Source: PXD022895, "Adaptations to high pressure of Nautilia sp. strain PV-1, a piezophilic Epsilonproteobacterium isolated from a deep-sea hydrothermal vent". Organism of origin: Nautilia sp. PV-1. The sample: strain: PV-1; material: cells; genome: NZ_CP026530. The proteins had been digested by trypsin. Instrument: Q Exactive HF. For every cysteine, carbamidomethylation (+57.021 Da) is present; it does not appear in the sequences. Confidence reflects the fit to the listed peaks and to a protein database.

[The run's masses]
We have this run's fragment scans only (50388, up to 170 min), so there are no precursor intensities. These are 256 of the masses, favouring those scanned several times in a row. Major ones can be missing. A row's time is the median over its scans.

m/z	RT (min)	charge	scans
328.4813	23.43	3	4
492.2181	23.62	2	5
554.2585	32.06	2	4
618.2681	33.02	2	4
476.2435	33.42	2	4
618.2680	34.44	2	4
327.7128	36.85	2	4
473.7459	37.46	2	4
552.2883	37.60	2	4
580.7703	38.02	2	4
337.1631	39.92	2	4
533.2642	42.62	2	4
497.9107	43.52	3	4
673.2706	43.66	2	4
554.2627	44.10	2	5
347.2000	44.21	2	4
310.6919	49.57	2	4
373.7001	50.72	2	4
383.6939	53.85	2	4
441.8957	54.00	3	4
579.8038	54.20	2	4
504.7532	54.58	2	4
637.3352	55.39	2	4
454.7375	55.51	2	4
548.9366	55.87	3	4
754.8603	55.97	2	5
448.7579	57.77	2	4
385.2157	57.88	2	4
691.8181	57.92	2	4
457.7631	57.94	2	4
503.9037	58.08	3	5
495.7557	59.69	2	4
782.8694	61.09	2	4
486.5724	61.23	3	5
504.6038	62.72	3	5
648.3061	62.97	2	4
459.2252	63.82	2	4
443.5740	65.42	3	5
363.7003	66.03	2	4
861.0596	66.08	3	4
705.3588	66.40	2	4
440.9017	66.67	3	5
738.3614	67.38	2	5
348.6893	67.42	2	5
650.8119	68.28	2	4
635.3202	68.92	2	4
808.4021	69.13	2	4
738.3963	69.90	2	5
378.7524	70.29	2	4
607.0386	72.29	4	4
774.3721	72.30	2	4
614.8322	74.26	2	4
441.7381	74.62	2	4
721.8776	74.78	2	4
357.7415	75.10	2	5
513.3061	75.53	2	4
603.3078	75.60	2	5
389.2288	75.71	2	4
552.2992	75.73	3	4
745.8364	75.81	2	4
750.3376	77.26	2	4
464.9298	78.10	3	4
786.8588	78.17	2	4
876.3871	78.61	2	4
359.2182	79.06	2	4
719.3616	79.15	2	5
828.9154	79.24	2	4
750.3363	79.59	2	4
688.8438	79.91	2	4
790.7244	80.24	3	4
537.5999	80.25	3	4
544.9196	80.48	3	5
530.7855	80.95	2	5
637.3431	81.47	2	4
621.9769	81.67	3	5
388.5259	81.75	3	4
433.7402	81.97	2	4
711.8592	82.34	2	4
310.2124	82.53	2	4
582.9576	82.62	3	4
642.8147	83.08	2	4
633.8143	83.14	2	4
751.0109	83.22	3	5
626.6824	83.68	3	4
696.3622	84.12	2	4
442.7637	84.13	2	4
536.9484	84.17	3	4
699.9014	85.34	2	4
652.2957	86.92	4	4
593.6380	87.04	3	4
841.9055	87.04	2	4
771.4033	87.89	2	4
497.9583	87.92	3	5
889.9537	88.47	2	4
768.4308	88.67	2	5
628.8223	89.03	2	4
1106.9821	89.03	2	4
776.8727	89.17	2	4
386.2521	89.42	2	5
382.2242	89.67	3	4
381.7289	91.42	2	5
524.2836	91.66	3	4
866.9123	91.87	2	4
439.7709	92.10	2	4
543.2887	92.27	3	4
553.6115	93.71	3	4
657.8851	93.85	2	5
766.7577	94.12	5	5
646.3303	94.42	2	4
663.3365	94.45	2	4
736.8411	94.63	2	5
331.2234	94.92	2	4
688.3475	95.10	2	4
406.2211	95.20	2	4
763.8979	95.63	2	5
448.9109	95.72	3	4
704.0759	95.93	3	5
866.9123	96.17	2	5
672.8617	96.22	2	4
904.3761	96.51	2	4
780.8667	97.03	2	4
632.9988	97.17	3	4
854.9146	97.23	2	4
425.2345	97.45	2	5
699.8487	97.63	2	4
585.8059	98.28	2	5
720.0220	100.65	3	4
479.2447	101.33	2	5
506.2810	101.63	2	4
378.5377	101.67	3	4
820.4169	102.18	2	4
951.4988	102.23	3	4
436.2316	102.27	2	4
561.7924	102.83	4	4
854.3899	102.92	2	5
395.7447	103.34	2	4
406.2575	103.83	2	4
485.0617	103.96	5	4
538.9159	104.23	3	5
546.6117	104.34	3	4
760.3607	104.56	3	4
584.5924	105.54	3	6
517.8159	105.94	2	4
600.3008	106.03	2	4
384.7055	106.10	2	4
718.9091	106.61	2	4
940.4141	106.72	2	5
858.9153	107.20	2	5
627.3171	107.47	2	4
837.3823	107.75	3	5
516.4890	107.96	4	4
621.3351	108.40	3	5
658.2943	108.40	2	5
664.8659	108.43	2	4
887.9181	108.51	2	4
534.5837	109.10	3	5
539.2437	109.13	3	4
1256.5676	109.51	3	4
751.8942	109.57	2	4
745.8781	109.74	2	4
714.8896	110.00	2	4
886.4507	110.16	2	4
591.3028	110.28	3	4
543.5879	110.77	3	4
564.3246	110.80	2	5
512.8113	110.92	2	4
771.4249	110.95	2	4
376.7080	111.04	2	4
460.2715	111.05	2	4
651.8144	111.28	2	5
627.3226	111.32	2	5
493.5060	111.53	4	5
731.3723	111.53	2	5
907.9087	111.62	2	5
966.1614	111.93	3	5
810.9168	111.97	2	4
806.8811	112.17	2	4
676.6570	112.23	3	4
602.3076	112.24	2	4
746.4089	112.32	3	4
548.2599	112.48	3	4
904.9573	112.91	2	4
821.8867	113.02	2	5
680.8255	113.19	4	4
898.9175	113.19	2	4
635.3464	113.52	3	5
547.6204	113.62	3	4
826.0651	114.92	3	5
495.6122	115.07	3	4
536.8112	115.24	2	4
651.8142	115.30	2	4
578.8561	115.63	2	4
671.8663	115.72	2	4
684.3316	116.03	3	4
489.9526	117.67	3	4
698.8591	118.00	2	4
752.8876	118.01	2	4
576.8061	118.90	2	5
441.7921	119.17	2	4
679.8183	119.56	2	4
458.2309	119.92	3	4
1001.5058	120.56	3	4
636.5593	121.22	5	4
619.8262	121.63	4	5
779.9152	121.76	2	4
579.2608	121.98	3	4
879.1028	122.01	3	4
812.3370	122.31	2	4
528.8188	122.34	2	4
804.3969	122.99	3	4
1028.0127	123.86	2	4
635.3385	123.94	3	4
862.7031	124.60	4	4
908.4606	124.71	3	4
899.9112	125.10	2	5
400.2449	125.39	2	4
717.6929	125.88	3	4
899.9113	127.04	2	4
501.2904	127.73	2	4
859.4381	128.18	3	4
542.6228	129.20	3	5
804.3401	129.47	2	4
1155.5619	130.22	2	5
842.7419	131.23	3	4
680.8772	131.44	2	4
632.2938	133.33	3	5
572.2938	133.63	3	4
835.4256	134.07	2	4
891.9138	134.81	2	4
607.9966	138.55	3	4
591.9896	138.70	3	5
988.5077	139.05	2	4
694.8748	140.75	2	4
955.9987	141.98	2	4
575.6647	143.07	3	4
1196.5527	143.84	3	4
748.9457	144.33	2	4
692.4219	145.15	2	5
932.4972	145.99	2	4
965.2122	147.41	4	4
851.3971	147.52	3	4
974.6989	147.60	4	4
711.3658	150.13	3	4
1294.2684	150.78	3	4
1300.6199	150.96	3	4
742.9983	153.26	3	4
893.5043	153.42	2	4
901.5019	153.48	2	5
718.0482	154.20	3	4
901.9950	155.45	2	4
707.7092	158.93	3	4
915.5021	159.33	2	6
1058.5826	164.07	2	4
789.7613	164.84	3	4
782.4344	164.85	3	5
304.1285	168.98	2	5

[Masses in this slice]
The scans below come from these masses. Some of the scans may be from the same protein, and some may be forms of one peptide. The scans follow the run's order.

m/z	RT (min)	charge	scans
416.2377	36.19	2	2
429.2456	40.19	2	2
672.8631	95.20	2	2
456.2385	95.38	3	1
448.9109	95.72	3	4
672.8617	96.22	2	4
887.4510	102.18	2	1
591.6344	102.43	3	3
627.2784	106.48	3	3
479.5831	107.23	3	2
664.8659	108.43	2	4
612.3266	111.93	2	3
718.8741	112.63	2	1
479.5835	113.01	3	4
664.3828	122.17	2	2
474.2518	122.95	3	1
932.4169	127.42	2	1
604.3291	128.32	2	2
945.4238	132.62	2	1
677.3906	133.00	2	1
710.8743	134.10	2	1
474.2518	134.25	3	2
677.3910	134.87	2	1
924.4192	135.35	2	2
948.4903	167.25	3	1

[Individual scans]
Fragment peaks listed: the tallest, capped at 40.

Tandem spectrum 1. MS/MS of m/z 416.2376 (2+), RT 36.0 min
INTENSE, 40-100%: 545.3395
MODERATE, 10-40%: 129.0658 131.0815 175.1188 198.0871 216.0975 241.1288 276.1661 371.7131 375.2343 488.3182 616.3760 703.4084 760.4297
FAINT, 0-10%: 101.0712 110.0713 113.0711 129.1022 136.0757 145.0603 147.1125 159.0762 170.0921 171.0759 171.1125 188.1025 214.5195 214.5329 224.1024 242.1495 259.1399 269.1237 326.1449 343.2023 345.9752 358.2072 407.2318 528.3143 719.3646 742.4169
Peak assignments: y5 at 545.3395, b3-18 at 198.0871, y6 at 616.3760, y3 at 375.2343, y4 at 488.3182, y7 at 703.4084, y8 at 760.4297, b3 at 216.0975, y1 at 175.1188, internal SA-28 at 131.0815, b2 at 129.0658, y2 at 276.1661, y8-18^2+ at 371.7131, y2-17 at 259.1399, y7-18^2+ at 343.2023, internal SA at 159.0762, b4-18 at 269.1237, a2 at 101.0712, internal GS at 145.0603, internal AGL at 242.1495, prec-18^2+ at 407.2318, y3-17 at 358.2072, y8-18 at 742.4169, b5-18 at 326.1449, y5-17 at 528.3143, a3 at 188.1025, internal GL at 171.1125
Candidate peptides:
  AGSAGLVTR [firm, 99%]
Source protein: ATP-citrate synthase (ATP-citrate (Pro-S-)-lyase) (NAMH_0714, B9L917, Nautilia profundicola)

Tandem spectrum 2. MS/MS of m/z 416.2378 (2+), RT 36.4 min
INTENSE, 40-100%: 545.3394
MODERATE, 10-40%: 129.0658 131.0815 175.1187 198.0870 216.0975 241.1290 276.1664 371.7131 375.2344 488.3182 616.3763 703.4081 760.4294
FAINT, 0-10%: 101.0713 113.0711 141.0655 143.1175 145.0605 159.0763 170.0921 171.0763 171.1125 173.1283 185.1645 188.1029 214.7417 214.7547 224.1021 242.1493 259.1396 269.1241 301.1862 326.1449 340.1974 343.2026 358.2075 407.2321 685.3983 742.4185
The same precursor as scan 1 and at about the same time. The peaks in common include scan 1's y1, y2, y3, y4, y5, y6, y7 and y8.
Peak assignments: y5 at 545.3394, b3-18 at 198.0870, y6 at 616.3763, y3 at 375.2344, y4 at 488.3182, y7 at 703.4081, y8 at 760.4294, b3 at 216.0975, y1 at 175.1187, internal SA-28 at 131.0815, y2 at 276.1664, b2 at 129.0658, y8-18^2+ at 371.7131, y2-17 at 259.1396, y7-18^2+ at 343.2026, internal SA at 159.0763, b4-18 at 269.1241, a2 at 101.0713, y3-17 at 358.2075, internal GS at 145.0605, a3 at 188.1029, b5-18 at 326.1449, prec-18^2+ at 407.2321, internal SA-18 at 141.0655, y8-18 at 742.4185, internal AGL at 242.1493, internal GL-28 at 143.1175, internal GL at 171.1125, y7-18 at 685.3983
Candidate peptides:
  AGSAGLVTR [firm, 99%]
Source protein: ATP-citrate synthase (ATP-citrate (Pro-S-)-lyase) (NAMH_0714, B9L917, Nautilia profundicola)

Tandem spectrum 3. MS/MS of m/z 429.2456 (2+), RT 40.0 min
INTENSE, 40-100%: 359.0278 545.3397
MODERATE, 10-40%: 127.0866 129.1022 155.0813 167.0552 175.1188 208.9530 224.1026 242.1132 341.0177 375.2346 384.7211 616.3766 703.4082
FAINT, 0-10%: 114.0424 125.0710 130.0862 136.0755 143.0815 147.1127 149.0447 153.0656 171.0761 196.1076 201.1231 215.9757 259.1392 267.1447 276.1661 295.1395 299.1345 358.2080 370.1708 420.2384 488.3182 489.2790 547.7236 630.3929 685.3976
Against scan 2, the neutral mass is about 26.02 Da heavier. The peaks in common include scan 2's y1, y2, y3, y4, y5, y6 and y7. Moved by the same mass: that scan's b2 to 155.0813, b3 to 242.1132.
Peak assignments: y5 at 545.3397, y7 at 703.4082, y6 at 616.3766, b2 at 155.0813, a2 at 127.0866, b3-18 at 224.1026, b3 at 242.1132, y1 at 175.1188, y3 at 375.2346, b4-18 at 295.1395, y4 at 488.3182, y2 at 276.1661, y2-17 at 259.1392, internal VT at 201.1231, b5 at 370.1708, prec-18^2+ at 420.2384, y3-17 at 358.2080, y7-18 at 685.3976
Candidate peptides:
  [Delta:H(2)C(2)]-AGSAGLVTR [good, 90%]
Source protein: ATP-citrate synthase (ATP-citrate (Pro-S-)-lyase) (NAMH_0714, B9L917, Nautilia profundicola)

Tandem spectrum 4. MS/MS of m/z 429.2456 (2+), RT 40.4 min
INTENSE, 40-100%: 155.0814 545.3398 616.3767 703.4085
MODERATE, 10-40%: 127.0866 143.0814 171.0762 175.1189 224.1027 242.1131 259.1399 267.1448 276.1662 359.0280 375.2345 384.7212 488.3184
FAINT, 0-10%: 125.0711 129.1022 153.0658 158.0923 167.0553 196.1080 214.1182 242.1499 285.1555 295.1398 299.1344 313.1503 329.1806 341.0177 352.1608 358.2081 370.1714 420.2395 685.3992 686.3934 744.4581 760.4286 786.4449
The same precursor as scan 3 and at about the same time. Recurring here: scan 3's b5, y1, y2, y3, y4, y5, y6 and y7.
Peak assignments: y5 at 545.3398, y6 at 616.3767, y7 at 703.4085, b2 at 155.0814, b3-18 at 224.1027, a2 at 127.0866, b3 at 242.1131, y3 at 375.2345, y4 at 488.3184, y1 at 175.1189, y2 at 276.1662, y2-17 at 259.1399, b5 at 370.1714, b4-18 at 295.1398, a3 at 214.1182, b4 at 313.1503, y7-18 at 685.3992, y3-17 at 358.2081, prec-18^2+ at 420.2395, y8 at 760.4286, a4 at 285.1555, internal SAGL at 329.1806, internal AGL at 242.1499, y1-17 at 158.0923, b5-18 at 352.1608
Candidate peptides:
  [Delta:H(2)C(2)]-AGSAGLVTR [good, 90%]
Source protein: ATP-citrate synthase (ATP-citrate (Pro-S-)-lyase) (NAMH_0714, B9L917, Nautilia profundicola)

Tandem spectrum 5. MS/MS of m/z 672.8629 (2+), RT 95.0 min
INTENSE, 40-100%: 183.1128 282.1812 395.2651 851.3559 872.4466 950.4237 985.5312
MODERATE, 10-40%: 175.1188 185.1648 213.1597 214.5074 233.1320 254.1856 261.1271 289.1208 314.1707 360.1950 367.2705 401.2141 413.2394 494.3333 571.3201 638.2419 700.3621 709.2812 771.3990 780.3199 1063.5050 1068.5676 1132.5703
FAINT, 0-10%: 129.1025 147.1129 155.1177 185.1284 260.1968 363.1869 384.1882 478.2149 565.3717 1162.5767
Peak assignments: y8 at 872.4466, y9 at 985.5312, b3 at 360.1950, y3 at 401.2141, y7 at 771.3990, a2 at 185.1648, y5 at 571.3201, b2 at 213.1597, y10-64 at 1068.5676, y6 at 700.3621, y10 at 1132.5703, y1 at 175.1188, y3-17 at 384.1882
Candidate peptides:
  VIM[Oxidation]ITAEGIPER [firm, 99%]
Source protein: ATP-citrate synthase (ATP-citrate (Pro-S-)-lyase) (NAMH_0714, B9L917, Nautilia profundicola)

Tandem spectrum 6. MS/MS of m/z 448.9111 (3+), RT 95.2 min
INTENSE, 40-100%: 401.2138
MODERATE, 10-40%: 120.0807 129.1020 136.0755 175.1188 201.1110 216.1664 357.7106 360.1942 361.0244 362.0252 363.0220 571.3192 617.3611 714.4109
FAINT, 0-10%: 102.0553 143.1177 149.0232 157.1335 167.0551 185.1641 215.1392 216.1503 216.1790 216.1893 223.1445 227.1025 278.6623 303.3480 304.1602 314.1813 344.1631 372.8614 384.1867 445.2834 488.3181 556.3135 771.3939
The same neutral mass as scan 5, in a different charge state and at about the same time. Shared peaks include scan 5's b3, y1, y3, y5 and y7.
Peak assignments: y3 at 401.2138, y1 at 175.1188, y3^2+ at 201.1110, y5 at 571.3192, b3 at 360.1942, y2 at 304.1602, E immonium at 102.0553, b5-18 at 556.3135, y3-17 at 384.1867, a2 at 185.1641, internal PE at 227.1025, internal IT at 215.1392, y7 at 771.3939
Candidate peptides:
  VIM[Oxidation]ITAEGIPER [firm, 99%]
Source protein: ATP-citrate synthase (ATP-citrate (Pro-S-)-lyase) (NAMH_0714, B9L917, Nautilia profundicola)

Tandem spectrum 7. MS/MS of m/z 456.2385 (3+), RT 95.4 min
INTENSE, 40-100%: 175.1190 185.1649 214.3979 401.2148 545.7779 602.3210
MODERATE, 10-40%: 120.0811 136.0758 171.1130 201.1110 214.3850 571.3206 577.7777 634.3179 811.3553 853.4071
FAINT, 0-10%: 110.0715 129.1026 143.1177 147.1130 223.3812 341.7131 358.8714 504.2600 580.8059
Against scan 6, this peptide measures about 21.98 Da heavier. Recurring here: that scan's y1, y3, y3^2+ and y5.
Peak assignments: y3 at 401.2148, y10-64^2+ at 545.7779, y1 at 175.1190, y11-64^2+ at 602.3210, a2 at 185.1649, y10^2+ at 577.7777, b8 at 853.4071, y11^2+ at 634.3179, y5 at 571.3206, y3^2+ at 201.1110, internal GI at 171.1130, y9^2+ at 504.2600, internal GI-28 at 143.1177
Candidate peptides:
  VIM[Oxidation]ITAEGIPER and a sodium ion in place of a proton (+21.982 Da), position not fixed by the fragments [good, 90%]
Source protein: ATP-citrate synthase (ATP-citrate (Pro-S-)-lyase) (NAMH_0714, B9L917, Nautilia profundicola)

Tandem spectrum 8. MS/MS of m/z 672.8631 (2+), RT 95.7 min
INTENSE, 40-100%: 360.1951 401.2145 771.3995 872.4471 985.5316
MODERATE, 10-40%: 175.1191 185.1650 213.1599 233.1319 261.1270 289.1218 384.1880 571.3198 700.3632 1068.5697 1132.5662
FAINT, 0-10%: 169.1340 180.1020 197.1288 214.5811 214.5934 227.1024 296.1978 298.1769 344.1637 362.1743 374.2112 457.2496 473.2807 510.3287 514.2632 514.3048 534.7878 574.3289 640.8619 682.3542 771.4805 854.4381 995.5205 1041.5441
The same neutral mass as scan 6, in a different charge state. The peaks in common include scan 6's b3, y1, y3, y5 and y7.
Peak assignments: y8 at 872.4471, b3 at 360.1951, y9 at 985.5316, y3 at 401.2145, y7 at 771.3995, a2 at 185.1650, y5 at 571.3198, y10-64 at 1068.5697, internal IM[Oxidation]-28 at 233.1319, y6 at 700.3632, b2 at 213.1599, internal IM[Oxidation] at 261.1270, y10 at 1132.5662, y3-17 at 384.1880, y1 at 175.1191, internal M[Oxidation]IT at 362.1743, internal M[Oxidation]IT-18 at 344.1637, prec-64^2+ at 640.8619, y8-18 at 854.4381, b3-64 at 296.1978, internal IM[Oxidation]I at 374.2112, y6-18 at 682.3542, b5 at 574.3289, b5-64 at 510.3287, internal PE at 227.1024, b4 at 473.2807
Candidate peptides:
  VIM[Oxidation]ITAEGIPER [firm, 99%]
Source protein: ATP-citrate synthase (ATP-citrate (Pro-S-)-lyase) (NAMH_0714, B9L917, Nautilia profundicola)

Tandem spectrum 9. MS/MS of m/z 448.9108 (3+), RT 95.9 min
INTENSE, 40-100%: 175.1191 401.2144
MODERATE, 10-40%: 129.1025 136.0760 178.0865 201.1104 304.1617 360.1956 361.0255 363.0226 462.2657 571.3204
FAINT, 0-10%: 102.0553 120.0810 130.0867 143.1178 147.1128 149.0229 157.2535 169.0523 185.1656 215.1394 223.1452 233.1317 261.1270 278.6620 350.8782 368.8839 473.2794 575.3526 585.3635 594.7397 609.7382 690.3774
The same neutral mass as scan 5, in a different charge state. Recurring here: that scan's b3, y1, y3 and y5.
Peak assignments: y3 at 401.2144, y1 at 175.1191, y3^2+ at 201.1104, y5 at 571.3204, b3 at 360.1956, y2 at 304.1617, E immonium at 102.0553, internal IT at 215.1394, internal IM[Oxidation] at 261.1270, internal IM[Oxidation]-28 at 233.1317, a2 at 185.1656, b4 at 473.2794
Candidate peptides:
  VIM[Oxidation]ITAEGIPER [firm, 99%]
Source protein: ATP-citrate synthase (ATP-citrate (Pro-S-)-lyase) (NAMH_0714, B9L917, Nautilia profundicola)

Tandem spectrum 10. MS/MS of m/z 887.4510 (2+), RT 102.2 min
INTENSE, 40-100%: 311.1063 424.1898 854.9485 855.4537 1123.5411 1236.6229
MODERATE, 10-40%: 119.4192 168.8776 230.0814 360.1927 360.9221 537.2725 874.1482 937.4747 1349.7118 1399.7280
Peak assignments: y10 at 1123.5411, b2 at 311.1063, b3 at 424.1898, prec-64^2+ isotope at 855.4537, y11 at 1236.6229, prec-64^2+ at 854.9485, y12 at 1349.7118, b3-64 at 360.1927, b13-64 at 1399.7280, y8 at 937.4747, b4 at 537.2725
Candidate peptides:
  YM[Oxidation]ILLGEVGGREEYK as its M+1 isotope [good, 90%]
Source protein: ATP-citrate synthase (ATP-citrate (Pro-S-)-lyase) (NAMH_0714, B9L917, Nautilia profundicola)

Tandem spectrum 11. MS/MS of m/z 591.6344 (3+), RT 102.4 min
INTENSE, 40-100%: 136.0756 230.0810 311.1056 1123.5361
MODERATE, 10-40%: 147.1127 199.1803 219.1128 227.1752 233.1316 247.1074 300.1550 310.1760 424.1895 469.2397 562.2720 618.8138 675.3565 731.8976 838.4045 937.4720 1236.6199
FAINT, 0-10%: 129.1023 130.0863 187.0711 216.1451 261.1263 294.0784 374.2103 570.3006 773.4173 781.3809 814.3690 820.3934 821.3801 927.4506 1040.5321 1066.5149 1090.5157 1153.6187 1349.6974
Peak assignments: Y immonium at 136.0756, b2 at 311.1056, y10 at 1123.5361, y11^2+ at 618.8138, y7 at 838.4045, internal IL-28 at 199.1803, y13^2+ at 731.8976, y10^2+ at 562.2720, y12^2+ at 675.3565, y11 at 1236.6199, internal IL at 227.1752, y8 at 937.4720, y2 at 310.1760, b2-64 at 247.1074, b3 at 424.1895, y1 at 147.1127, y8^2+ at 469.2397, internal LGE at 300.1550, internal M[Oxidation]I-28 at 233.1316, internal M[Oxidation]IL at 374.2103, y1-18 at 129.1023, internal M[Oxidation]I at 261.1263, y9 at 1066.5149, y1-17 at 130.0863, prec-64^3+ at 570.3006, internal GE at 187.0711, y12 at 1349.6974, y7-17 at 821.3801, y6 at 781.3809, y7-18 at 820.3934
Candidate peptides:
  YM[Oxidation]ILLGEVGGREEYK [firm, 99%]
Source protein: ATP-citrate synthase (ATP-citrate (Pro-S-)-lyase) (NAMH_0714, B9L917, Nautilia profundicola)

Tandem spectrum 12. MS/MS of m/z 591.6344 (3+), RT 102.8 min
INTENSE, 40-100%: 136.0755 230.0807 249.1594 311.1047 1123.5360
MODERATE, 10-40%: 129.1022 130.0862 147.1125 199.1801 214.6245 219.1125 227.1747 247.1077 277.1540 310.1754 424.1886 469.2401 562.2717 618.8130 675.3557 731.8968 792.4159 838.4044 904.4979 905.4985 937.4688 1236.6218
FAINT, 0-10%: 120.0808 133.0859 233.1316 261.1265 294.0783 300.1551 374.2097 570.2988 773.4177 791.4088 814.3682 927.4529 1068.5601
The same precursor as scan 11 and at about the same time. Recurring here: scan 11's y8, y8^2+, y10, y10^2+, y11, y11^2+, y12^2+ and y13^2+.
Peak assignments: Y immonium at 136.0755, y10 at 1123.5360, b2 at 311.1047, y11^2+ at 618.8130, internal IL-28 at 199.1801, y7 at 838.4044, y12^2+ at 675.3557, y10^2+ at 562.2717, y1 at 147.1125, y2 at 310.1754, internal IL at 227.1747, y11 at 1236.6218, y13^2+ at 731.8968, b2-64 at 247.1077, y8 at 937.4688, y1-18 at 129.1022, b3 at 424.1886, y1-17 at 130.0862, y8^2+ at 469.2401, internal LGE at 300.1551, internal M[Oxidation]I-28 at 233.1316, prec-64^3+ at 570.2988, internal M[Oxidation]I at 261.1265, internal M[Oxidation]IL at 374.2097
Candidate peptides:
  YM[Oxidation]ILLGEVGGREEYK [firm, 99%]
Source protein: ATP-citrate synthase (ATP-citrate (Pro-S-)-lyase) (NAMH_0714, B9L917, Nautilia profundicola)

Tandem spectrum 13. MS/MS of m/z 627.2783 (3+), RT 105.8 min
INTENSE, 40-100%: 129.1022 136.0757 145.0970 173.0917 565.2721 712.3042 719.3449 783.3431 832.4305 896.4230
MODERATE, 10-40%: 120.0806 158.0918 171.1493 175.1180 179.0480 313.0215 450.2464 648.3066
Peak assignments: y6 at 783.3431, a2 at 145.0970, Y immonium at 136.0757, y6-64 at 719.3449, y7-64 at 832.4305, b2 at 173.0917, y7 at 896.4230, y5 at 712.3042, y4 at 565.2721, y5-64 at 648.3066, F immonium at 120.0806, y3 at 450.2464, y1-17 at 158.0918, y1 at 175.1180
Candidate peptides:
  TAYDVTM[Oxidation]DALAM[Oxidation]DQFR [good, 90%]
Source protein: ATP-citrate synthase (ATP-citrate (Pro-S-)-lyase) (NAMH_0714, B9L917, Nautilia profundicola)

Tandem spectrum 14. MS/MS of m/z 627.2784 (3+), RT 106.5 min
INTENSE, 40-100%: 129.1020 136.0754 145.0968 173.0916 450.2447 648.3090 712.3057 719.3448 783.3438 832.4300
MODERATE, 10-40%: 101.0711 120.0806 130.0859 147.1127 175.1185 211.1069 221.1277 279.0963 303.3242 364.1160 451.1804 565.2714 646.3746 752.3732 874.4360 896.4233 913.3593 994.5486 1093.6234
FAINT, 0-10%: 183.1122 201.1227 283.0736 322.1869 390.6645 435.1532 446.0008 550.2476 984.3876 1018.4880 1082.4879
Same precursor as scan 13. The peaks in common include that scan's b2, y1, y3, y4, y5, y6 and y7.
Peak assignments: y6 at 783.3438, y6-64 at 719.3448, a2 at 145.0968, Y immonium at 136.0754, b2 at 173.0916, y5 at 712.3057, y5-64 at 648.3090, y7-64 at 832.4300, y3 at 450.2447, y4 at 565.2714, y7 at 896.4233, internal TM[Oxidation]D at 364.1160, F immonium at 120.0806, b8 at 913.3593, internal YD at 279.0963, Q immonium at 101.0711, y1 at 175.1185, b4 at 451.1804, y9 at 1082.4879, y9-64 at 1018.4880, internal TM[Oxidation]DA at 435.1532, y2 at 322.1869, internal VT at 201.1227, internal VT-18 at 183.1122, b5 at 550.2476, b9 at 984.3876
Candidate peptides:
  TAYDVTM[Oxidation]DALAM[Oxidation]DQFR [firm, 99%]
Source protein: ATP-citrate synthase (ATP-citrate (Pro-S-)-lyase) (NAMH_0714, B9L917, Nautilia profundicola)

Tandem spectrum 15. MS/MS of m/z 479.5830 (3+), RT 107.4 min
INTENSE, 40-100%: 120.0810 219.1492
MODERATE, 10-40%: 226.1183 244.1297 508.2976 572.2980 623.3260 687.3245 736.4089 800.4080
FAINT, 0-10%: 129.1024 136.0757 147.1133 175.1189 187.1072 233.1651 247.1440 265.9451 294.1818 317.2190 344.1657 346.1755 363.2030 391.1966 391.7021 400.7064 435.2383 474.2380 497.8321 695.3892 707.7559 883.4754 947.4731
Peak assignments: F immonium at 120.0810, a2 at 219.1492, y5 at 687.3245, internal VGS-18 at 226.1183, y5-64 at 623.3260, y4 at 572.2980, y4-64 at 508.2976, internal VGS at 244.1297, y6-64 at 736.4089, y6 at 800.4080, b2 at 247.1440, y7-64 at 883.4754, y7 at 947.4731, y1 at 175.1189, y6^2+ at 400.7064, y6-18^2+ at 391.7021, internal SV at 187.1072, y5^2+ at 344.1657, y3 at 435.2383, b4 at 391.1966, y7^2+ at 474.2380, a4 at 363.2030
Candidate peptides:
  FVGSVFLDHM[Oxidation]LR [firm, 99%]
Source protein: ATP-citrate synthase (ATP-citrate (Pro-S-)-lyase) (NAMH_0714, B9L917, Nautilia profundicola)

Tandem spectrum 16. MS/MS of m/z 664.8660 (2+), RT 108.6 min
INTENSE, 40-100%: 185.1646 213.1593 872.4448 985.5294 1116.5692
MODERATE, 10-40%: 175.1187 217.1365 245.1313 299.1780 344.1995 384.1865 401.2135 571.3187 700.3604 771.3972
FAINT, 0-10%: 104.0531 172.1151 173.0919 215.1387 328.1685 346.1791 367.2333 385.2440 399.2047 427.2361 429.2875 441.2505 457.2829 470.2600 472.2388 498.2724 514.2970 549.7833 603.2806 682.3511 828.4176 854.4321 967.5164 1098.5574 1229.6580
Against scan 9, the neutral mass is about 15.99 Da lighter. Shared peaks include scan 9's y1, y3 and y5. Moved by the same mass: scan 9's b3 to 344.1995, b4 to 457.2829.
Peak assignments: y8 at 872.4448, b2 at 213.1593, y10 at 1116.5692, a2 at 185.1646, y9 at 985.5294, y5 at 571.3187, y7 at 771.3972, y3 at 401.2135, b3 at 344.1995, y6 at 700.3604, internal IM-28 at 217.1365, y3-17 at 384.1865, y1 at 175.1187, internal IM at 245.1313, internal MIT at 346.1791, y4 at 514.2970, M immonium at 104.0531, internal MIT-18 at 328.1685, internal IT at 215.1387, y8-18 at 854.4321, y10-18 at 1098.5574, y6-18 at 682.3511, y11 at 1229.6580, internal TA at 173.0919, a4 at 429.2875, b4 at 457.2829, y10-18^2+ at 549.7833, y9-18 at 967.5164
Candidate peptides:
  VIMITAEGIPER [firm, 99%]
Source protein: ATP-citrate synthase (ATP-citrate (Pro-S-)-lyase) (NAMH_0714, B9L917, Nautilia profundicola)

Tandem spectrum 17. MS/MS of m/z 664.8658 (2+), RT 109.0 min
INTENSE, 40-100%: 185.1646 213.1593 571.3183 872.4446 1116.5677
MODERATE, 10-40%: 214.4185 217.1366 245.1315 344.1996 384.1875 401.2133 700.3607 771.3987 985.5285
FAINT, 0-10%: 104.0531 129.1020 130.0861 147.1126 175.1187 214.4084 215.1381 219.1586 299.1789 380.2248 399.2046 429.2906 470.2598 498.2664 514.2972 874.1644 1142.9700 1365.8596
The same precursor as scan 16 and at about the same time. Recurring here: that scan's y3, y4, y5, y6, y7, y8, y9 and y10.
Peak assignments: y8 at 872.4446, b2 at 213.1593, y10 at 1116.5677, a2 at 185.1646, y5 at 571.3183, y7 at 771.3987, y3 at 401.2133, y9 at 985.5285, y6 at 700.3607, b3 at 344.1996, internal IM-28 at 217.1366, y3-17 at 384.1875, internal IM at 245.1315, y1 at 175.1187, y4 at 514.2972, M immonium at 104.0531, internal IT at 215.1381
Candidate peptides:
  VIMITAEGIPER [firm, 99%]
Source protein: ATP-citrate synthase (ATP-citrate (Pro-S-)-lyase) (NAMH_0714, B9L917, Nautilia profundicola)

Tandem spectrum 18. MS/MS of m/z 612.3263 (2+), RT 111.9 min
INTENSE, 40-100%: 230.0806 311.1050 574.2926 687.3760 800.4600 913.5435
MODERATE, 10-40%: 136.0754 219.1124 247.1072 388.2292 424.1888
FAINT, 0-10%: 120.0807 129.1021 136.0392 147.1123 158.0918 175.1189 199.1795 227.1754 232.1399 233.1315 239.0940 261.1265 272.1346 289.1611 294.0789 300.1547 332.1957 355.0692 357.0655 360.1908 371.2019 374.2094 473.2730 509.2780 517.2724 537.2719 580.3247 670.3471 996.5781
Against scan 11, the neutral mass is about 549.24 Da lighter. Recurring here: that scan's b2 and b3. Moved by the same mass: that scan's y6 to 232.1399 (y2 here), y7 to 289.1611 (y3 here), y8 to 388.2292 (y4 here), y9 to 517.2724 (y5 here), y10 to 574.2926 (y6 here).
Peak assignments: y9 at 913.5435, b2 at 311.1050, y8 at 800.4600, y6 at 574.2926, y7 at 687.3760, b3 at 424.1888, Y immonium at 136.0754, y4 at 388.2292, b2-64 at 247.1072, internal M[Oxidation]IL at 374.2094, b3-64 at 360.1908, b4 at 537.2719, prec-64^2+ at 580.3247, internal M[Oxidation]I-28 at 233.1315, y5 at 517.2724, y1 at 175.1189, internal IL at 227.1754, y3 at 289.1611, internal M[Oxidation]I at 261.1265, y3-17 at 272.1346, y4-17 at 371.2019, internal IL-28 at 199.1795, a4 at 509.2780, internal LGE at 300.1547, y2 at 232.1399, b4-64 at 473.2730, y10-64 at 996.5781, y1-17 at 158.0918, y7-17 at 670.3471
Candidate peptides:
  YM[Oxidation]ILLGEVGGR [firm, 99%]
Source protein: ATP-citrate synthase (ATP-citrate (Pro-S-)-lyase) (NAMH_0714, B9L917, Nautilia profundicola)

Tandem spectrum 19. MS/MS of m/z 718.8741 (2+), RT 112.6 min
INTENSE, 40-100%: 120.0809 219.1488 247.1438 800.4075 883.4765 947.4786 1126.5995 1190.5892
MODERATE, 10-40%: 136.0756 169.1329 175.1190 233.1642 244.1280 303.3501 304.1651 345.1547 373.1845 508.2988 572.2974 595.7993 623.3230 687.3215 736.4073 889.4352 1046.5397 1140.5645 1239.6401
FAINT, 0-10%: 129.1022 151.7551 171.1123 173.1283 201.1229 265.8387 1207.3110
The same neutral mass as scan 15, at another charge, but 5 min later. The peaks in common include scan 15's b2, y1, y4, y5, y6 and y7.
Peak assignments: a2 at 219.1488, F immonium at 120.0809, y10-64 at 1126.5995, y7-64 at 883.4765, y7 at 947.4786, b2 at 247.1438, y10 at 1190.5892, y6 at 800.4075, y4-64 at 508.2988, y5 at 687.3215, y6-64 at 736.4073, y4 at 572.2974, b3 at 304.1651, b4-18 at 373.1845, y5-64 at 623.3230, y10^2+ at 595.7993, internal VGS at 244.1280, y8 at 1046.5397, y1 at 175.1190
Candidate peptides:
  FVGSVFLDHM[Oxidation]LR [firm, 99%]
Source protein: ATP-citrate synthase (ATP-citrate (Pro-S-)-lyase) (NAMH_0714, B9L917, Nautilia profundicola)

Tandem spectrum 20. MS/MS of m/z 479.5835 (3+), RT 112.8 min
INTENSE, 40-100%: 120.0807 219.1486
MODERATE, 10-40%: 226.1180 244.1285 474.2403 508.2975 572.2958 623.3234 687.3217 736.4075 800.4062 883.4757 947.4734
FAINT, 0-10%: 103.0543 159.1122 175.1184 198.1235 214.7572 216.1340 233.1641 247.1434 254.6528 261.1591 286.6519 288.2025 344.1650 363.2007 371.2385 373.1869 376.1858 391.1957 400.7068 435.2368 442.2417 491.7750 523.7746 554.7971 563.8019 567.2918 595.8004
The same precursor as scan 15, but 5 min later. The peaks in common include that scan's y3, y4, y5, y5^2+, y6, y6^2+, y7 and y7^2+.
Peak assignments: F immonium at 120.0807, a2 at 219.1486, internal VGS-18 at 226.1180, y7-64 at 883.4757, y5-64 at 623.3234, y5 at 687.3217, y4-64 at 508.2975, y6-64 at 736.4075, y4 at 572.2958, y6 at 800.4062, y7 at 947.4734, y7^2+ at 474.2403, internal VGS at 244.1285, y10^2+ at 595.8004, b2 at 247.1434, internal FL-28 at 233.1641, y10-64^2+ at 563.8019, y7-64^2+ at 442.2417, b4 at 391.1957, y1 at 175.1184, y6^2+ at 400.7068, a4 at 363.2007, y3 at 435.2368, y3-64 at 371.2385, y5^2+ at 344.1650, y2 at 288.2025, y8-64^2+ at 491.7750, y8^2+ at 523.7746, y4^2+ at 286.6519, b4-18 at 373.1869, y4-64^2+ at 254.6528, internal FLD at 376.1858, internal FL at 261.1591, y9^2+ at 567.2918
Candidate peptides:
  FVGSVFLDHM[Oxidation]LR [firm, 99%]
Source protein: ATP-citrate synthase (ATP-citrate (Pro-S-)-lyase) (NAMH_0714, B9L917, Nautilia profundicola)

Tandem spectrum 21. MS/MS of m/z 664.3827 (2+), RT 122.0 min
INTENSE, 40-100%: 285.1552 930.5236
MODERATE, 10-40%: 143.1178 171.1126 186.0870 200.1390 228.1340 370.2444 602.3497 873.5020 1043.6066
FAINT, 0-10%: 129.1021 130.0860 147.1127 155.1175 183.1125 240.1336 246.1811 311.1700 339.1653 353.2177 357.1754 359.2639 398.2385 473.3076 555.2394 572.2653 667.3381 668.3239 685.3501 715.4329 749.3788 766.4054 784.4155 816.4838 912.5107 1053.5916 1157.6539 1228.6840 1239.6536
Peak assignments: y9 at 930.5236, b3 at 285.1552, internal NI-28 at 200.1390, b2 at 171.1126, y8 at 873.5020, y10 at 1043.6066, a2 at 143.1178, a4 at 370.2444, internal AN at 186.0870, internal NI at 228.1340, y5 at 602.3497, y4 at 473.3076, y6 at 715.4329, y11 at 1157.6539, y9-18 at 912.5107, y1 at 147.1127, y2 at 246.1811, y7 at 816.4838, b4 at 398.2385, y1-18 at 129.1021, internal IEN at 357.1754, y1-17 at 130.0860, internal IEN-18 at 339.1653, y3 at 359.2639, y12 at 1228.6840
Candidate peptides:
  VANIGGTIENIVK [firm, 99%]
Source protein: ATP-citrate synthase (ATP-citrate (Pro-S-)-lyase) (NAMH_0714, B9L917, Nautilia profundicola)

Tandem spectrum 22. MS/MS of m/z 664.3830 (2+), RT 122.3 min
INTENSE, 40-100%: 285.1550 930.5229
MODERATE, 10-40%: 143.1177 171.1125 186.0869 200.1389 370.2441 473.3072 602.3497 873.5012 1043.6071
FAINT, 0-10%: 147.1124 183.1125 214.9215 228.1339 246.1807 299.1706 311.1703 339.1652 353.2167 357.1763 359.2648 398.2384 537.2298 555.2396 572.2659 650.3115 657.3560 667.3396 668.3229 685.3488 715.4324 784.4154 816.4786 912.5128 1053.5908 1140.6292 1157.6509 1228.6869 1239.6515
Same precursor as scan 21 and at about the same time. The peaks in common include scan 21's y5, y6, y7, y8, y9, y10, y11 and y12.
Peak assignments: y9 at 930.5229, b3 at 285.1550, internal NI-28 at 200.1389, b2 at 171.1125, y8 at 873.5012, a4 at 370.2441, y10 at 1043.6071, a2 at 143.1177, internal AN at 186.0869, y5 at 602.3497, y4 at 473.3072, internal NI at 228.1339, y6 at 715.4324, y11 at 1157.6509, y9-18 at 912.5128, y2 at 246.1807, y7 at 816.4786, y1 at 147.1124, b4 at 398.2384, internal IEN-18 at 339.1652, internal IEN at 357.1763, y12 at 1228.6869, y3 at 359.2648, internal ANI at 299.1706, y11-17 at 1140.6292
Candidate peptides:
  VANIGGTIENIVK [firm, 99%]
Source protein: ATP-citrate synthase (ATP-citrate (Pro-S-)-lyase) (NAMH_0714, B9L917, Nautilia profundicola)

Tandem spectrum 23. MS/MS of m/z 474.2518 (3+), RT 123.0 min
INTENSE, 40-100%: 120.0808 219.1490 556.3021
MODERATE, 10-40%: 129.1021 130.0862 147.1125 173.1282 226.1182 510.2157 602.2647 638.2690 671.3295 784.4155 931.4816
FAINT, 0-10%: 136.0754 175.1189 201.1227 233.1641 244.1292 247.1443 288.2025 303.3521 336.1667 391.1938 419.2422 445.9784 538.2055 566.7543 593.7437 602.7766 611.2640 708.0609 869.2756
Against scan 15, the neutral mass is about 15.99 Da lighter. The peaks in common include that scan's b2, b4 and y1. Shifted by that mass, divided by the ion's charge: scan 15's y3 to 419.2422, y4 to 556.3021, y5 to 671.3295, y5^2+ to 336.1667, y6 to 784.4155.
Peak assignments: F immonium at 120.0808, a2 at 219.1490, y4 at 556.3021, y5 at 671.3295, y7 at 931.4816, internal VGS-18 at 226.1182, y6 at 784.4155, y1 at 175.1189, y3 at 419.2422, internal VGS at 244.1292, b2 at 247.1443, y5^2+ at 336.1667, y2 at 288.2025, b4 at 391.1938
Candidate peptides:
  FVGSVFLDHMLR [firm, 99%]
Source protein: ATP-citrate synthase (ATP-citrate (Pro-S-)-lyase) (NAMH_0714, B9L917, Nautilia profundicola)

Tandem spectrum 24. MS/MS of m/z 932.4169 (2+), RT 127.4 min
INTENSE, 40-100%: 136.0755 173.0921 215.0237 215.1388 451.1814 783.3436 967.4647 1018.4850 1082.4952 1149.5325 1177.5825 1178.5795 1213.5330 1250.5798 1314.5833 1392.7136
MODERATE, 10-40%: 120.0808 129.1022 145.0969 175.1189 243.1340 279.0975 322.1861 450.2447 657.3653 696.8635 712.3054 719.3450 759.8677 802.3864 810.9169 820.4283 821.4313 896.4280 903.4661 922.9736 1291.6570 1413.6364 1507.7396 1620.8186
Relative to scan 13, the neutral mass is about 15.99 Da lighter. Shared peaks include that scan's b2, y1, y3, y5, y6 and y7.
Peak assignments: y11 at 1314.5833, y11-64 at 1250.5798, Y immonium at 136.0755, y6 at 783.3436, b4 at 451.1814, y10 at 1213.5330, y9 at 1082.4952, b2 at 173.0921, y8 at 967.4647, y10-64 at 1149.5325, y1 at 175.1189, y8-64 at 903.4661, y3 at 450.2447, y7 at 896.4280, a2 at 145.0969, y6-64 at 719.3450, internal YD at 279.0975, F immonium at 120.0808, y5 at 712.3054, y12 at 1413.6364, y2 at 322.1861
Candidate peptides:
  TAYDVTMDALAM[Oxidation]DQFR [firm, 99%]
Source protein: ATP-citrate synthase (ATP-citrate (Pro-S-)-lyase) (NAMH_0714, B9L917, Nautilia profundicola)

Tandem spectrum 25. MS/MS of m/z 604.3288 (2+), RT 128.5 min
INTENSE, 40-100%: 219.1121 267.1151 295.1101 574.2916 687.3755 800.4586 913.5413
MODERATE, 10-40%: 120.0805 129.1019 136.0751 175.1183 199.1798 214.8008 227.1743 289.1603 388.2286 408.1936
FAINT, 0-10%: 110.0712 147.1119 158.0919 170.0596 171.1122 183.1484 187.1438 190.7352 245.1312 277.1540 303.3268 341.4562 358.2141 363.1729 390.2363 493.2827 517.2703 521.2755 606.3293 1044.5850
Against scan 18, the neutral mass is about 15.99 Da lighter. Shared peaks include that scan's y1, y3, y4, y5, y6, y7, y8 and y9. Shifted by that mass: that scan's b2 to 295.1101, b3 to 408.1936, b4 to 521.2755.
Peak assignments: y6 at 574.2916, y8 at 800.4586, a2 at 267.1151, y7 at 687.3755, b2 at 295.1101, y9 at 913.5413, Y immonium at 136.0751, b3 at 408.1936, y4 at 388.2286, internal IL-28 at 199.1798, internal IL at 227.1743, y1 at 175.1183, y3 at 289.1603, internal MIL at 358.2141, y5 at 517.2703, internal MI at 245.1312, a4 at 493.2827, b4 at 521.2755, y10 at 1044.5850, internal LG at 171.1122, y1-17 at 158.0919
Candidate peptides:
  YMILLGEVGGR [firm, 99%]
Source protein: ATP-citrate synthase (ATP-citrate (Pro-S-)-lyase) (NAMH_0714, B9L917, Nautilia profundicola)

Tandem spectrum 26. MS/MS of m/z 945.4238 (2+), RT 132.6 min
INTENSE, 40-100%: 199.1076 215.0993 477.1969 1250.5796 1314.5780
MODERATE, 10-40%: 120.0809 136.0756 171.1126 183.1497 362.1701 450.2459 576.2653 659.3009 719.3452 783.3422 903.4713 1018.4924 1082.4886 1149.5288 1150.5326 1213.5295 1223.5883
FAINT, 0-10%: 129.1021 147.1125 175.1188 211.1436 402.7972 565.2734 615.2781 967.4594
Relative to scan 14, the neutral mass is about 10.02 Da heavier. The peaks in common include scan 14's y1, y3, y4, y6 and y9.
Peak assignments: b4 at 477.1969, b2 at 199.1076, y11-64 at 1250.5796, y11 at 1314.5780, a2 at 171.1126, Y immonium at 136.0756, y6-64 at 719.3452, y6 at 783.3422, b5 at 576.2653, b6-18 at 659.3009, b3 at 362.1701, y9 at 1082.4886, y3 at 450.2459, y9-64 at 1018.4924, y8-64 at 903.4713, y10-64 isotope at 1150.5326, y10-64 at 1149.5288, y10 at 1213.5295, F immonium at 120.0809, y4 at 565.2734, y8 at 967.4594, y1 at 175.1188
Candidate peptides:
  [Delta:H(2)C(2)]-TAYDVTMDALAM[Oxidation]DQFR [good, 85%]
  something else [speculative, 15%]
Source protein: ATP-citrate synthase (ATP-citrate (Pro-S-)-lyase) (NAMH_0714, B9L917, Nautilia profundicola)

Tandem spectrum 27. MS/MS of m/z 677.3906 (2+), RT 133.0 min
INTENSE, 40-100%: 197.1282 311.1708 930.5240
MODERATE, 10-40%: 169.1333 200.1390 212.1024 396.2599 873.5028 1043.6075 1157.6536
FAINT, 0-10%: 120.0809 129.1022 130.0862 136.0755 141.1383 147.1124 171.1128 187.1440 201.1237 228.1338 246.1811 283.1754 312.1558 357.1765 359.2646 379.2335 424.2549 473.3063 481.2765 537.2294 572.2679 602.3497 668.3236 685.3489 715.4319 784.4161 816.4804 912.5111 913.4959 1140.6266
Compared with scan 22, this peptide measures about 26.02 Da heavier. Shared peaks include scan 22's y4, y5, y6, y7, y8, y9, y10 and y11. Moved by the same mass: that scan's b2 to 197.1282, b3 to 311.1708, b4 to 424.2549.
Peak assignments: b3 at 311.1708, y9 at 930.5240, b2 at 197.1282, a2 at 169.1333, y11 at 1157.6536, y10 at 1043.6075, internal NI-28 at 200.1390, a4 at 396.2599, y8 at 873.5028, y4 at 473.3063, y1-18 at 129.1022, y5 at 602.3497, b4 at 424.2549, internal NI at 228.1338, y9-18 at 912.5111, y1 at 147.1124, y7 at 816.4804, y1-17 at 130.0862, y6 at 715.4319, y2 at 246.1811, y11-17 at 1140.6266, internal IEN at 357.1765, y3 at 359.2646, b5 at 481.2765, y9-17 at 913.4959, internal IG at 171.1128, a3 at 283.1754
Candidate peptides:
  [Delta:H(2)C(2)]-VANIGGTIENIVK [good, 85%]
  something else [speculative, 15%]
Source protein: ATP-citrate synthase (ATP-citrate (Pro-S-)-lyase) (NAMH_0714, B9L917, Nautilia profundicola)

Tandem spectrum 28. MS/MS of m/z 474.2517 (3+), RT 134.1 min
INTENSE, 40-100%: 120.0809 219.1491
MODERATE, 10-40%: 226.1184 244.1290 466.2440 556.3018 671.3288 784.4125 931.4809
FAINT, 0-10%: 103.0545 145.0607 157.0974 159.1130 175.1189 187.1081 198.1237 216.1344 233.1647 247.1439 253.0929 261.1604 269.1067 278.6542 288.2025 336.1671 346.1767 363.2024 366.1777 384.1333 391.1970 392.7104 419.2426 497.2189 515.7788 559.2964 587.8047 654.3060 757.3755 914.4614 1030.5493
Same precursor as scan 23, but 11 min later. The peaks in common include that scan's y1, y2, y3, y4, y5, y5^2+, y6 and y7.
Peak assignments: F immonium at 120.0809, a2 at 219.1491, y4 at 556.3018, y7 at 931.4809, y5 at 671.3288, y6 at 784.4125, internal VGS-18 at 226.1184, y7^2+ at 466.2440, internal VGS at 244.1290, b2 at 247.1439, y1 at 175.1189, internal FL-28 at 233.1647, y3 at 419.2426, y10^2+ at 587.8047, y6^2+ at 392.7104, y8^2+ at 515.7788, b4 at 391.1970, y2 at 288.2025, internal SV-28 at 159.1130, a4 at 363.2024, y5^2+ at 336.1671, y4^2+ at 278.6542, y8 at 1030.5493, internal DH at 253.0929, y9^2+ at 559.2964, internal DHM at 384.1333, internal GS at 145.0607, internal SV at 187.1081, internal HM at 269.1067, internal LDH at 366.1777, internal LDHM at 497.2189, internal FL at 261.1604, y5-17 at 654.3060, internal VG at 157.0974, y7-17 at 914.4614
Candidate peptides:
  FVGSVFLDHMLR [firm, 99%]
Source protein: ATP-citrate synthase (ATP-citrate (Pro-S-)-lyase) (NAMH_0714, B9L917, Nautilia profundicola)

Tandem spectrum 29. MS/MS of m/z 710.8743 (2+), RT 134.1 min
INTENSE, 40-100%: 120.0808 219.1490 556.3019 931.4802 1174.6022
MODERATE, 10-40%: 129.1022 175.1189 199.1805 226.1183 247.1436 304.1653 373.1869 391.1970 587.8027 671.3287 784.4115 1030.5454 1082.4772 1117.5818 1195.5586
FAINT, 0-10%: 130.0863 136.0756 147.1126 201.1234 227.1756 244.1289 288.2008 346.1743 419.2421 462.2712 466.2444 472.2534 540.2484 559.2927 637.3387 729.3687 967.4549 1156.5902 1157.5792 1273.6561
Same neutral mass as scan 23, at another charge, but 11 min later. Recurring here: that scan's b4, y1, y2, y3, y4, y5, y6 and y7.
Peak assignments: y10 at 1174.6022, a2 at 219.1490, F immonium at 120.0808, y7 at 931.4802, y4 at 556.3019, y6 at 784.4115, y5 at 671.3287, b2 at 247.1436, y8 at 1030.5454, y10^2+ at 587.8027, internal VGS-18 at 226.1183, b4-18 at 373.1869, b4 at 391.1970, y1 at 175.1189, b3 at 304.1653, y9 at 1117.5818, y10-17 at 1157.5792, y10-18 at 1156.5902, b6 at 637.3387, internal VGS at 244.1289, y7^2+ at 466.2444, y9^2+ at 559.2927, b5-18 at 472.2534, y3 at 419.2421, y2 at 288.2008
Candidate peptides:
  FVGSVFLDHMLR [firm, 99%]
Source protein: ATP-citrate synthase (ATP-citrate (Pro-S-)-lyase) (NAMH_0714, B9L917, Nautilia profundicola)

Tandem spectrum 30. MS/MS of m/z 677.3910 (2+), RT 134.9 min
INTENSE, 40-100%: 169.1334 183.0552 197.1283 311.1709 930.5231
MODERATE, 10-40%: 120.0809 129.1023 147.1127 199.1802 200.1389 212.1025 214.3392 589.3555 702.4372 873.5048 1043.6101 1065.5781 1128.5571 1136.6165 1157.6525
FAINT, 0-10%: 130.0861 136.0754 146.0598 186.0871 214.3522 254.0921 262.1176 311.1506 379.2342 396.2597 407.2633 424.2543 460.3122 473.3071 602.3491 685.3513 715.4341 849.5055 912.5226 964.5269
The same precursor as scan 27, but 2 min later. Recurring here: scan 27's y1, y4, y5, y6, y8, y9, y10 and y11.
Peak assignments: b3 at 311.1709, y9 at 930.5231, b2 at 197.1283, a2 at 169.1334, y1-18 at 129.1023, y11 at 1157.6525, y1 at 147.1127, y8 at 873.5048, y10 at 1043.6101, y4 at 473.3071, a4 at 396.2597, y5 at 602.3491, internal AN at 186.0871, y1-17 at 130.0861, y9-18 at 912.5226, y6 at 715.4341, b4 at 424.2543
Candidate peptides:
  [Delta:H(2)C(2)]-VANIGGTIENIVK [fair, 80%]
  something else [speculative, 20%]
Source protein: ATP-citrate synthase (ATP-citrate (Pro-S-)-lyase) (NAMH_0714, B9L917, Nautilia profundicola), if the peptide is right

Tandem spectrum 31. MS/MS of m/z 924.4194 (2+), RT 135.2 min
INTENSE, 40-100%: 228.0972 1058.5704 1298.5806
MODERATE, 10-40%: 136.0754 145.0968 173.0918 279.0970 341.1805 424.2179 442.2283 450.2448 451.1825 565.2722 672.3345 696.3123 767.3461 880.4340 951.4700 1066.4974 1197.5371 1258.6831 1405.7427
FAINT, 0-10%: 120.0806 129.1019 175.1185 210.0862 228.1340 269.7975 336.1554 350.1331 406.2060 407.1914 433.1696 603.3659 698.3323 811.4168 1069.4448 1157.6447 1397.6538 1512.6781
Relative to scan 24, this peptide measures about 16.00 Da lighter. Shared peaks include that scan's b2, b4, y1 and y3. Moved by the same mass: that scan's y5 to 696.3123, y6 to 767.3461, y7 to 880.4340, y8 to 951.4700, y9 to 1066.4974.
Peak assignments: y11 at 1298.5806, Y immonium at 136.0754, y6 at 767.3461, y8 at 951.4700, y10 at 1197.5371, b2 at 173.0918, y9 at 1066.4974, b4 at 451.1825, y5 at 696.3123, y7 at 880.4340, y3 at 450.2448, a2 at 145.0968, internal YD at 279.0970, y4 at 565.2722, y12 at 1397.6538, y13 at 1512.6781, F immonium at 120.0806, y1 at 175.1185, b4-18 at 433.1696, internal AYD at 350.1331, b3 at 336.1554
Candidate peptides:
  TAYDVTMDALAMDQFR [firm, 99%]
Source protein: ATP-citrate synthase (ATP-citrate (Pro-S-)-lyase) (NAMH_0714, B9L917, Nautilia profundicola)

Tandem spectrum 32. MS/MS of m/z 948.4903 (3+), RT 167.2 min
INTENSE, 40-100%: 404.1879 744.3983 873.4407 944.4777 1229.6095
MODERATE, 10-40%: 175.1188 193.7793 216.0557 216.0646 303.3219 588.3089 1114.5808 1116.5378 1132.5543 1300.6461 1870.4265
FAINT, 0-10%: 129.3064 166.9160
Peak assignments: y10 at 944.4777, y8 at 744.3983, y4 at 404.1879, y9 at 873.4407, y13 at 1229.6095, y6 at 588.3089, b11 at 1132.5543, y12 at 1114.5808, y14 at 1300.6461, y1 at 175.1188
Candidate peptides:
  SGGLFNELSNIIALNADGIAEGVAIGGDR [good, 90%]
Source protein: ATP-citrate synthase (ATP-citrate (Pro-S-)-lyase) (NAMH_0714, B9L917, Nautilia profundicola)

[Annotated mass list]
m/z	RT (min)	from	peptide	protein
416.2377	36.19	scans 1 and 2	AGSAGLVTR	ATP-citrate synthase (ATP-citrate (Pro-S-)-lyase) (B9L917)
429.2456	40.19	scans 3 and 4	[Delta:H(2)C(2)]-AGSAGLVTR	ATP-citrate synthase (ATP-citrate (Pro-S-)-lyase) (B9L917)
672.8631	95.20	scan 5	VIM[Oxidation]ITAEGIPER	ATP-citrate synthase (ATP-citrate (Pro-S-)-lyase) (B9L917)
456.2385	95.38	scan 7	VIM[Oxidation]ITAEGIPER plus a sodium ion in place of a proton (+21.982 Da), site not determined	ATP-citrate synthase (ATP-citrate (Pro-S-)-lyase) (B9L917)
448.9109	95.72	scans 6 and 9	VIM[Oxidation]ITAEGIPER	ATP-citrate synthase (ATP-citrate (Pro-S-)-lyase) (B9L917)
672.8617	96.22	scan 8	VIM[Oxidation]ITAEGIPER	ATP-citrate synthase (ATP-citrate (Pro-S-)-lyase) (B9L917)
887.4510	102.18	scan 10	YM[Oxidation]ILLGEVGGREEYK as its M+1 isotope	ATP-citrate synthase (ATP-citrate (Pro-S-)-lyase) (B9L917)
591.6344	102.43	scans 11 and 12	YM[Oxidation]ILLGEVGGREEYK	ATP-citrate synthase (ATP-citrate (Pro-S-)-lyase) (B9L917)
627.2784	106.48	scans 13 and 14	TAYDVTM[Oxidation]DALAM[Oxidation]DQFR	ATP-citrate synthase (ATP-citrate (Pro-S-)-lyase) (B9L917)
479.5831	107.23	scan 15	FVGSVFLDHM[Oxidation]LR	ATP-citrate synthase (ATP-citrate (Pro-S-)-lyase) (B9L917)
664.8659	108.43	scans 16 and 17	VIMITAEGIPER	ATP-citrate synthase (ATP-citrate (Pro-S-)-lyase) (B9L917)
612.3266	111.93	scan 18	YM[Oxidation]ILLGEVGGR	ATP-citrate synthase (ATP-citrate (Pro-S-)-lyase) (B9L917)
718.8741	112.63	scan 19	FVGSVFLDHM[Oxidation]LR	ATP-citrate synthase (ATP-citrate (Pro-S-)-lyase) (B9L917)
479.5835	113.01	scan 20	FVGSVFLDHM[Oxidation]LR	ATP-citrate synthase (ATP-citrate (Pro-S-)-lyase) (B9L917)
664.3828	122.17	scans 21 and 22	VANIGGTIENIVK	ATP-citrate synthase (ATP-citrate (Pro-S-)-lyase) (B9L917)
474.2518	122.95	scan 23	FVGSVFLDHMLR	ATP-citrate synthase (ATP-citrate (Pro-S-)-lyase) (B9L917)
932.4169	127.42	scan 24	TAYDVTMDALAM[Oxidation]DQFR	ATP-citrate synthase (ATP-citrate (Pro-S-)-lyase) (B9L917)
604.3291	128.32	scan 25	YMILLGEVGGR	ATP-citrate synthase (ATP-citrate (Pro-S-)-lyase) (B9L917)
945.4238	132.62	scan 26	[Delta:H(2)C(2)]-TAYDVTMDALAM[Oxidation]DQFR	ATP-citrate synthase (ATP-citrate (Pro-S-)-lyase) (B9L917)
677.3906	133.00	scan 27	[Delta:H(2)C(2)]-VANIGGTIENIVK	ATP-citrate synthase (ATP-citrate (Pro-S-)-lyase) (B9L917)
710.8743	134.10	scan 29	FVGSVFLDHMLR	ATP-citrate synthase (ATP-citrate (Pro-S-)-lyase) (B9L917)
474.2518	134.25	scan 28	FVGSVFLDHMLR	ATP-citrate synthase (ATP-citrate (Pro-S-)-lyase) (B9L917)
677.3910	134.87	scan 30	[Delta:H(2)C(2)]-VANIGGTIENIVK (uncertain)	ATP-citrate synthase (ATP-citrate (Pro-S-)-lyase) (B9L917), if the peptide is right
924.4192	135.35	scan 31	TAYDVTMDALAMDQFR	ATP-citrate synthase (ATP-citrate (Pro-S-)-lyase) (B9L917)
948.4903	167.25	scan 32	SGGLFNELSNIIALNADGIAEGVAIGGDR	ATP-citrate synthase (ATP-citrate (Pro-S-)-lyase) (B9L917)

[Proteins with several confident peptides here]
- Scans 1, 2, 3, 4, 5, 6, 7, 8, 9, 10, 11, 12, 13, 14, 15, 16, 17, 18, 19, 20, 21, 22, 23, 24, 25, 26, 27, 28, 29, 31 and 32: 8 peptides of ATP-citrate synthase (ATP-citrate (Pro-S-)-lyase) (NAMH_0714, B9L917, Nautilia profundicola). These scans cover residues 90-117, 149-161, 167-216 and 225-239 of its 615 residues. Scan 30 may belong here too.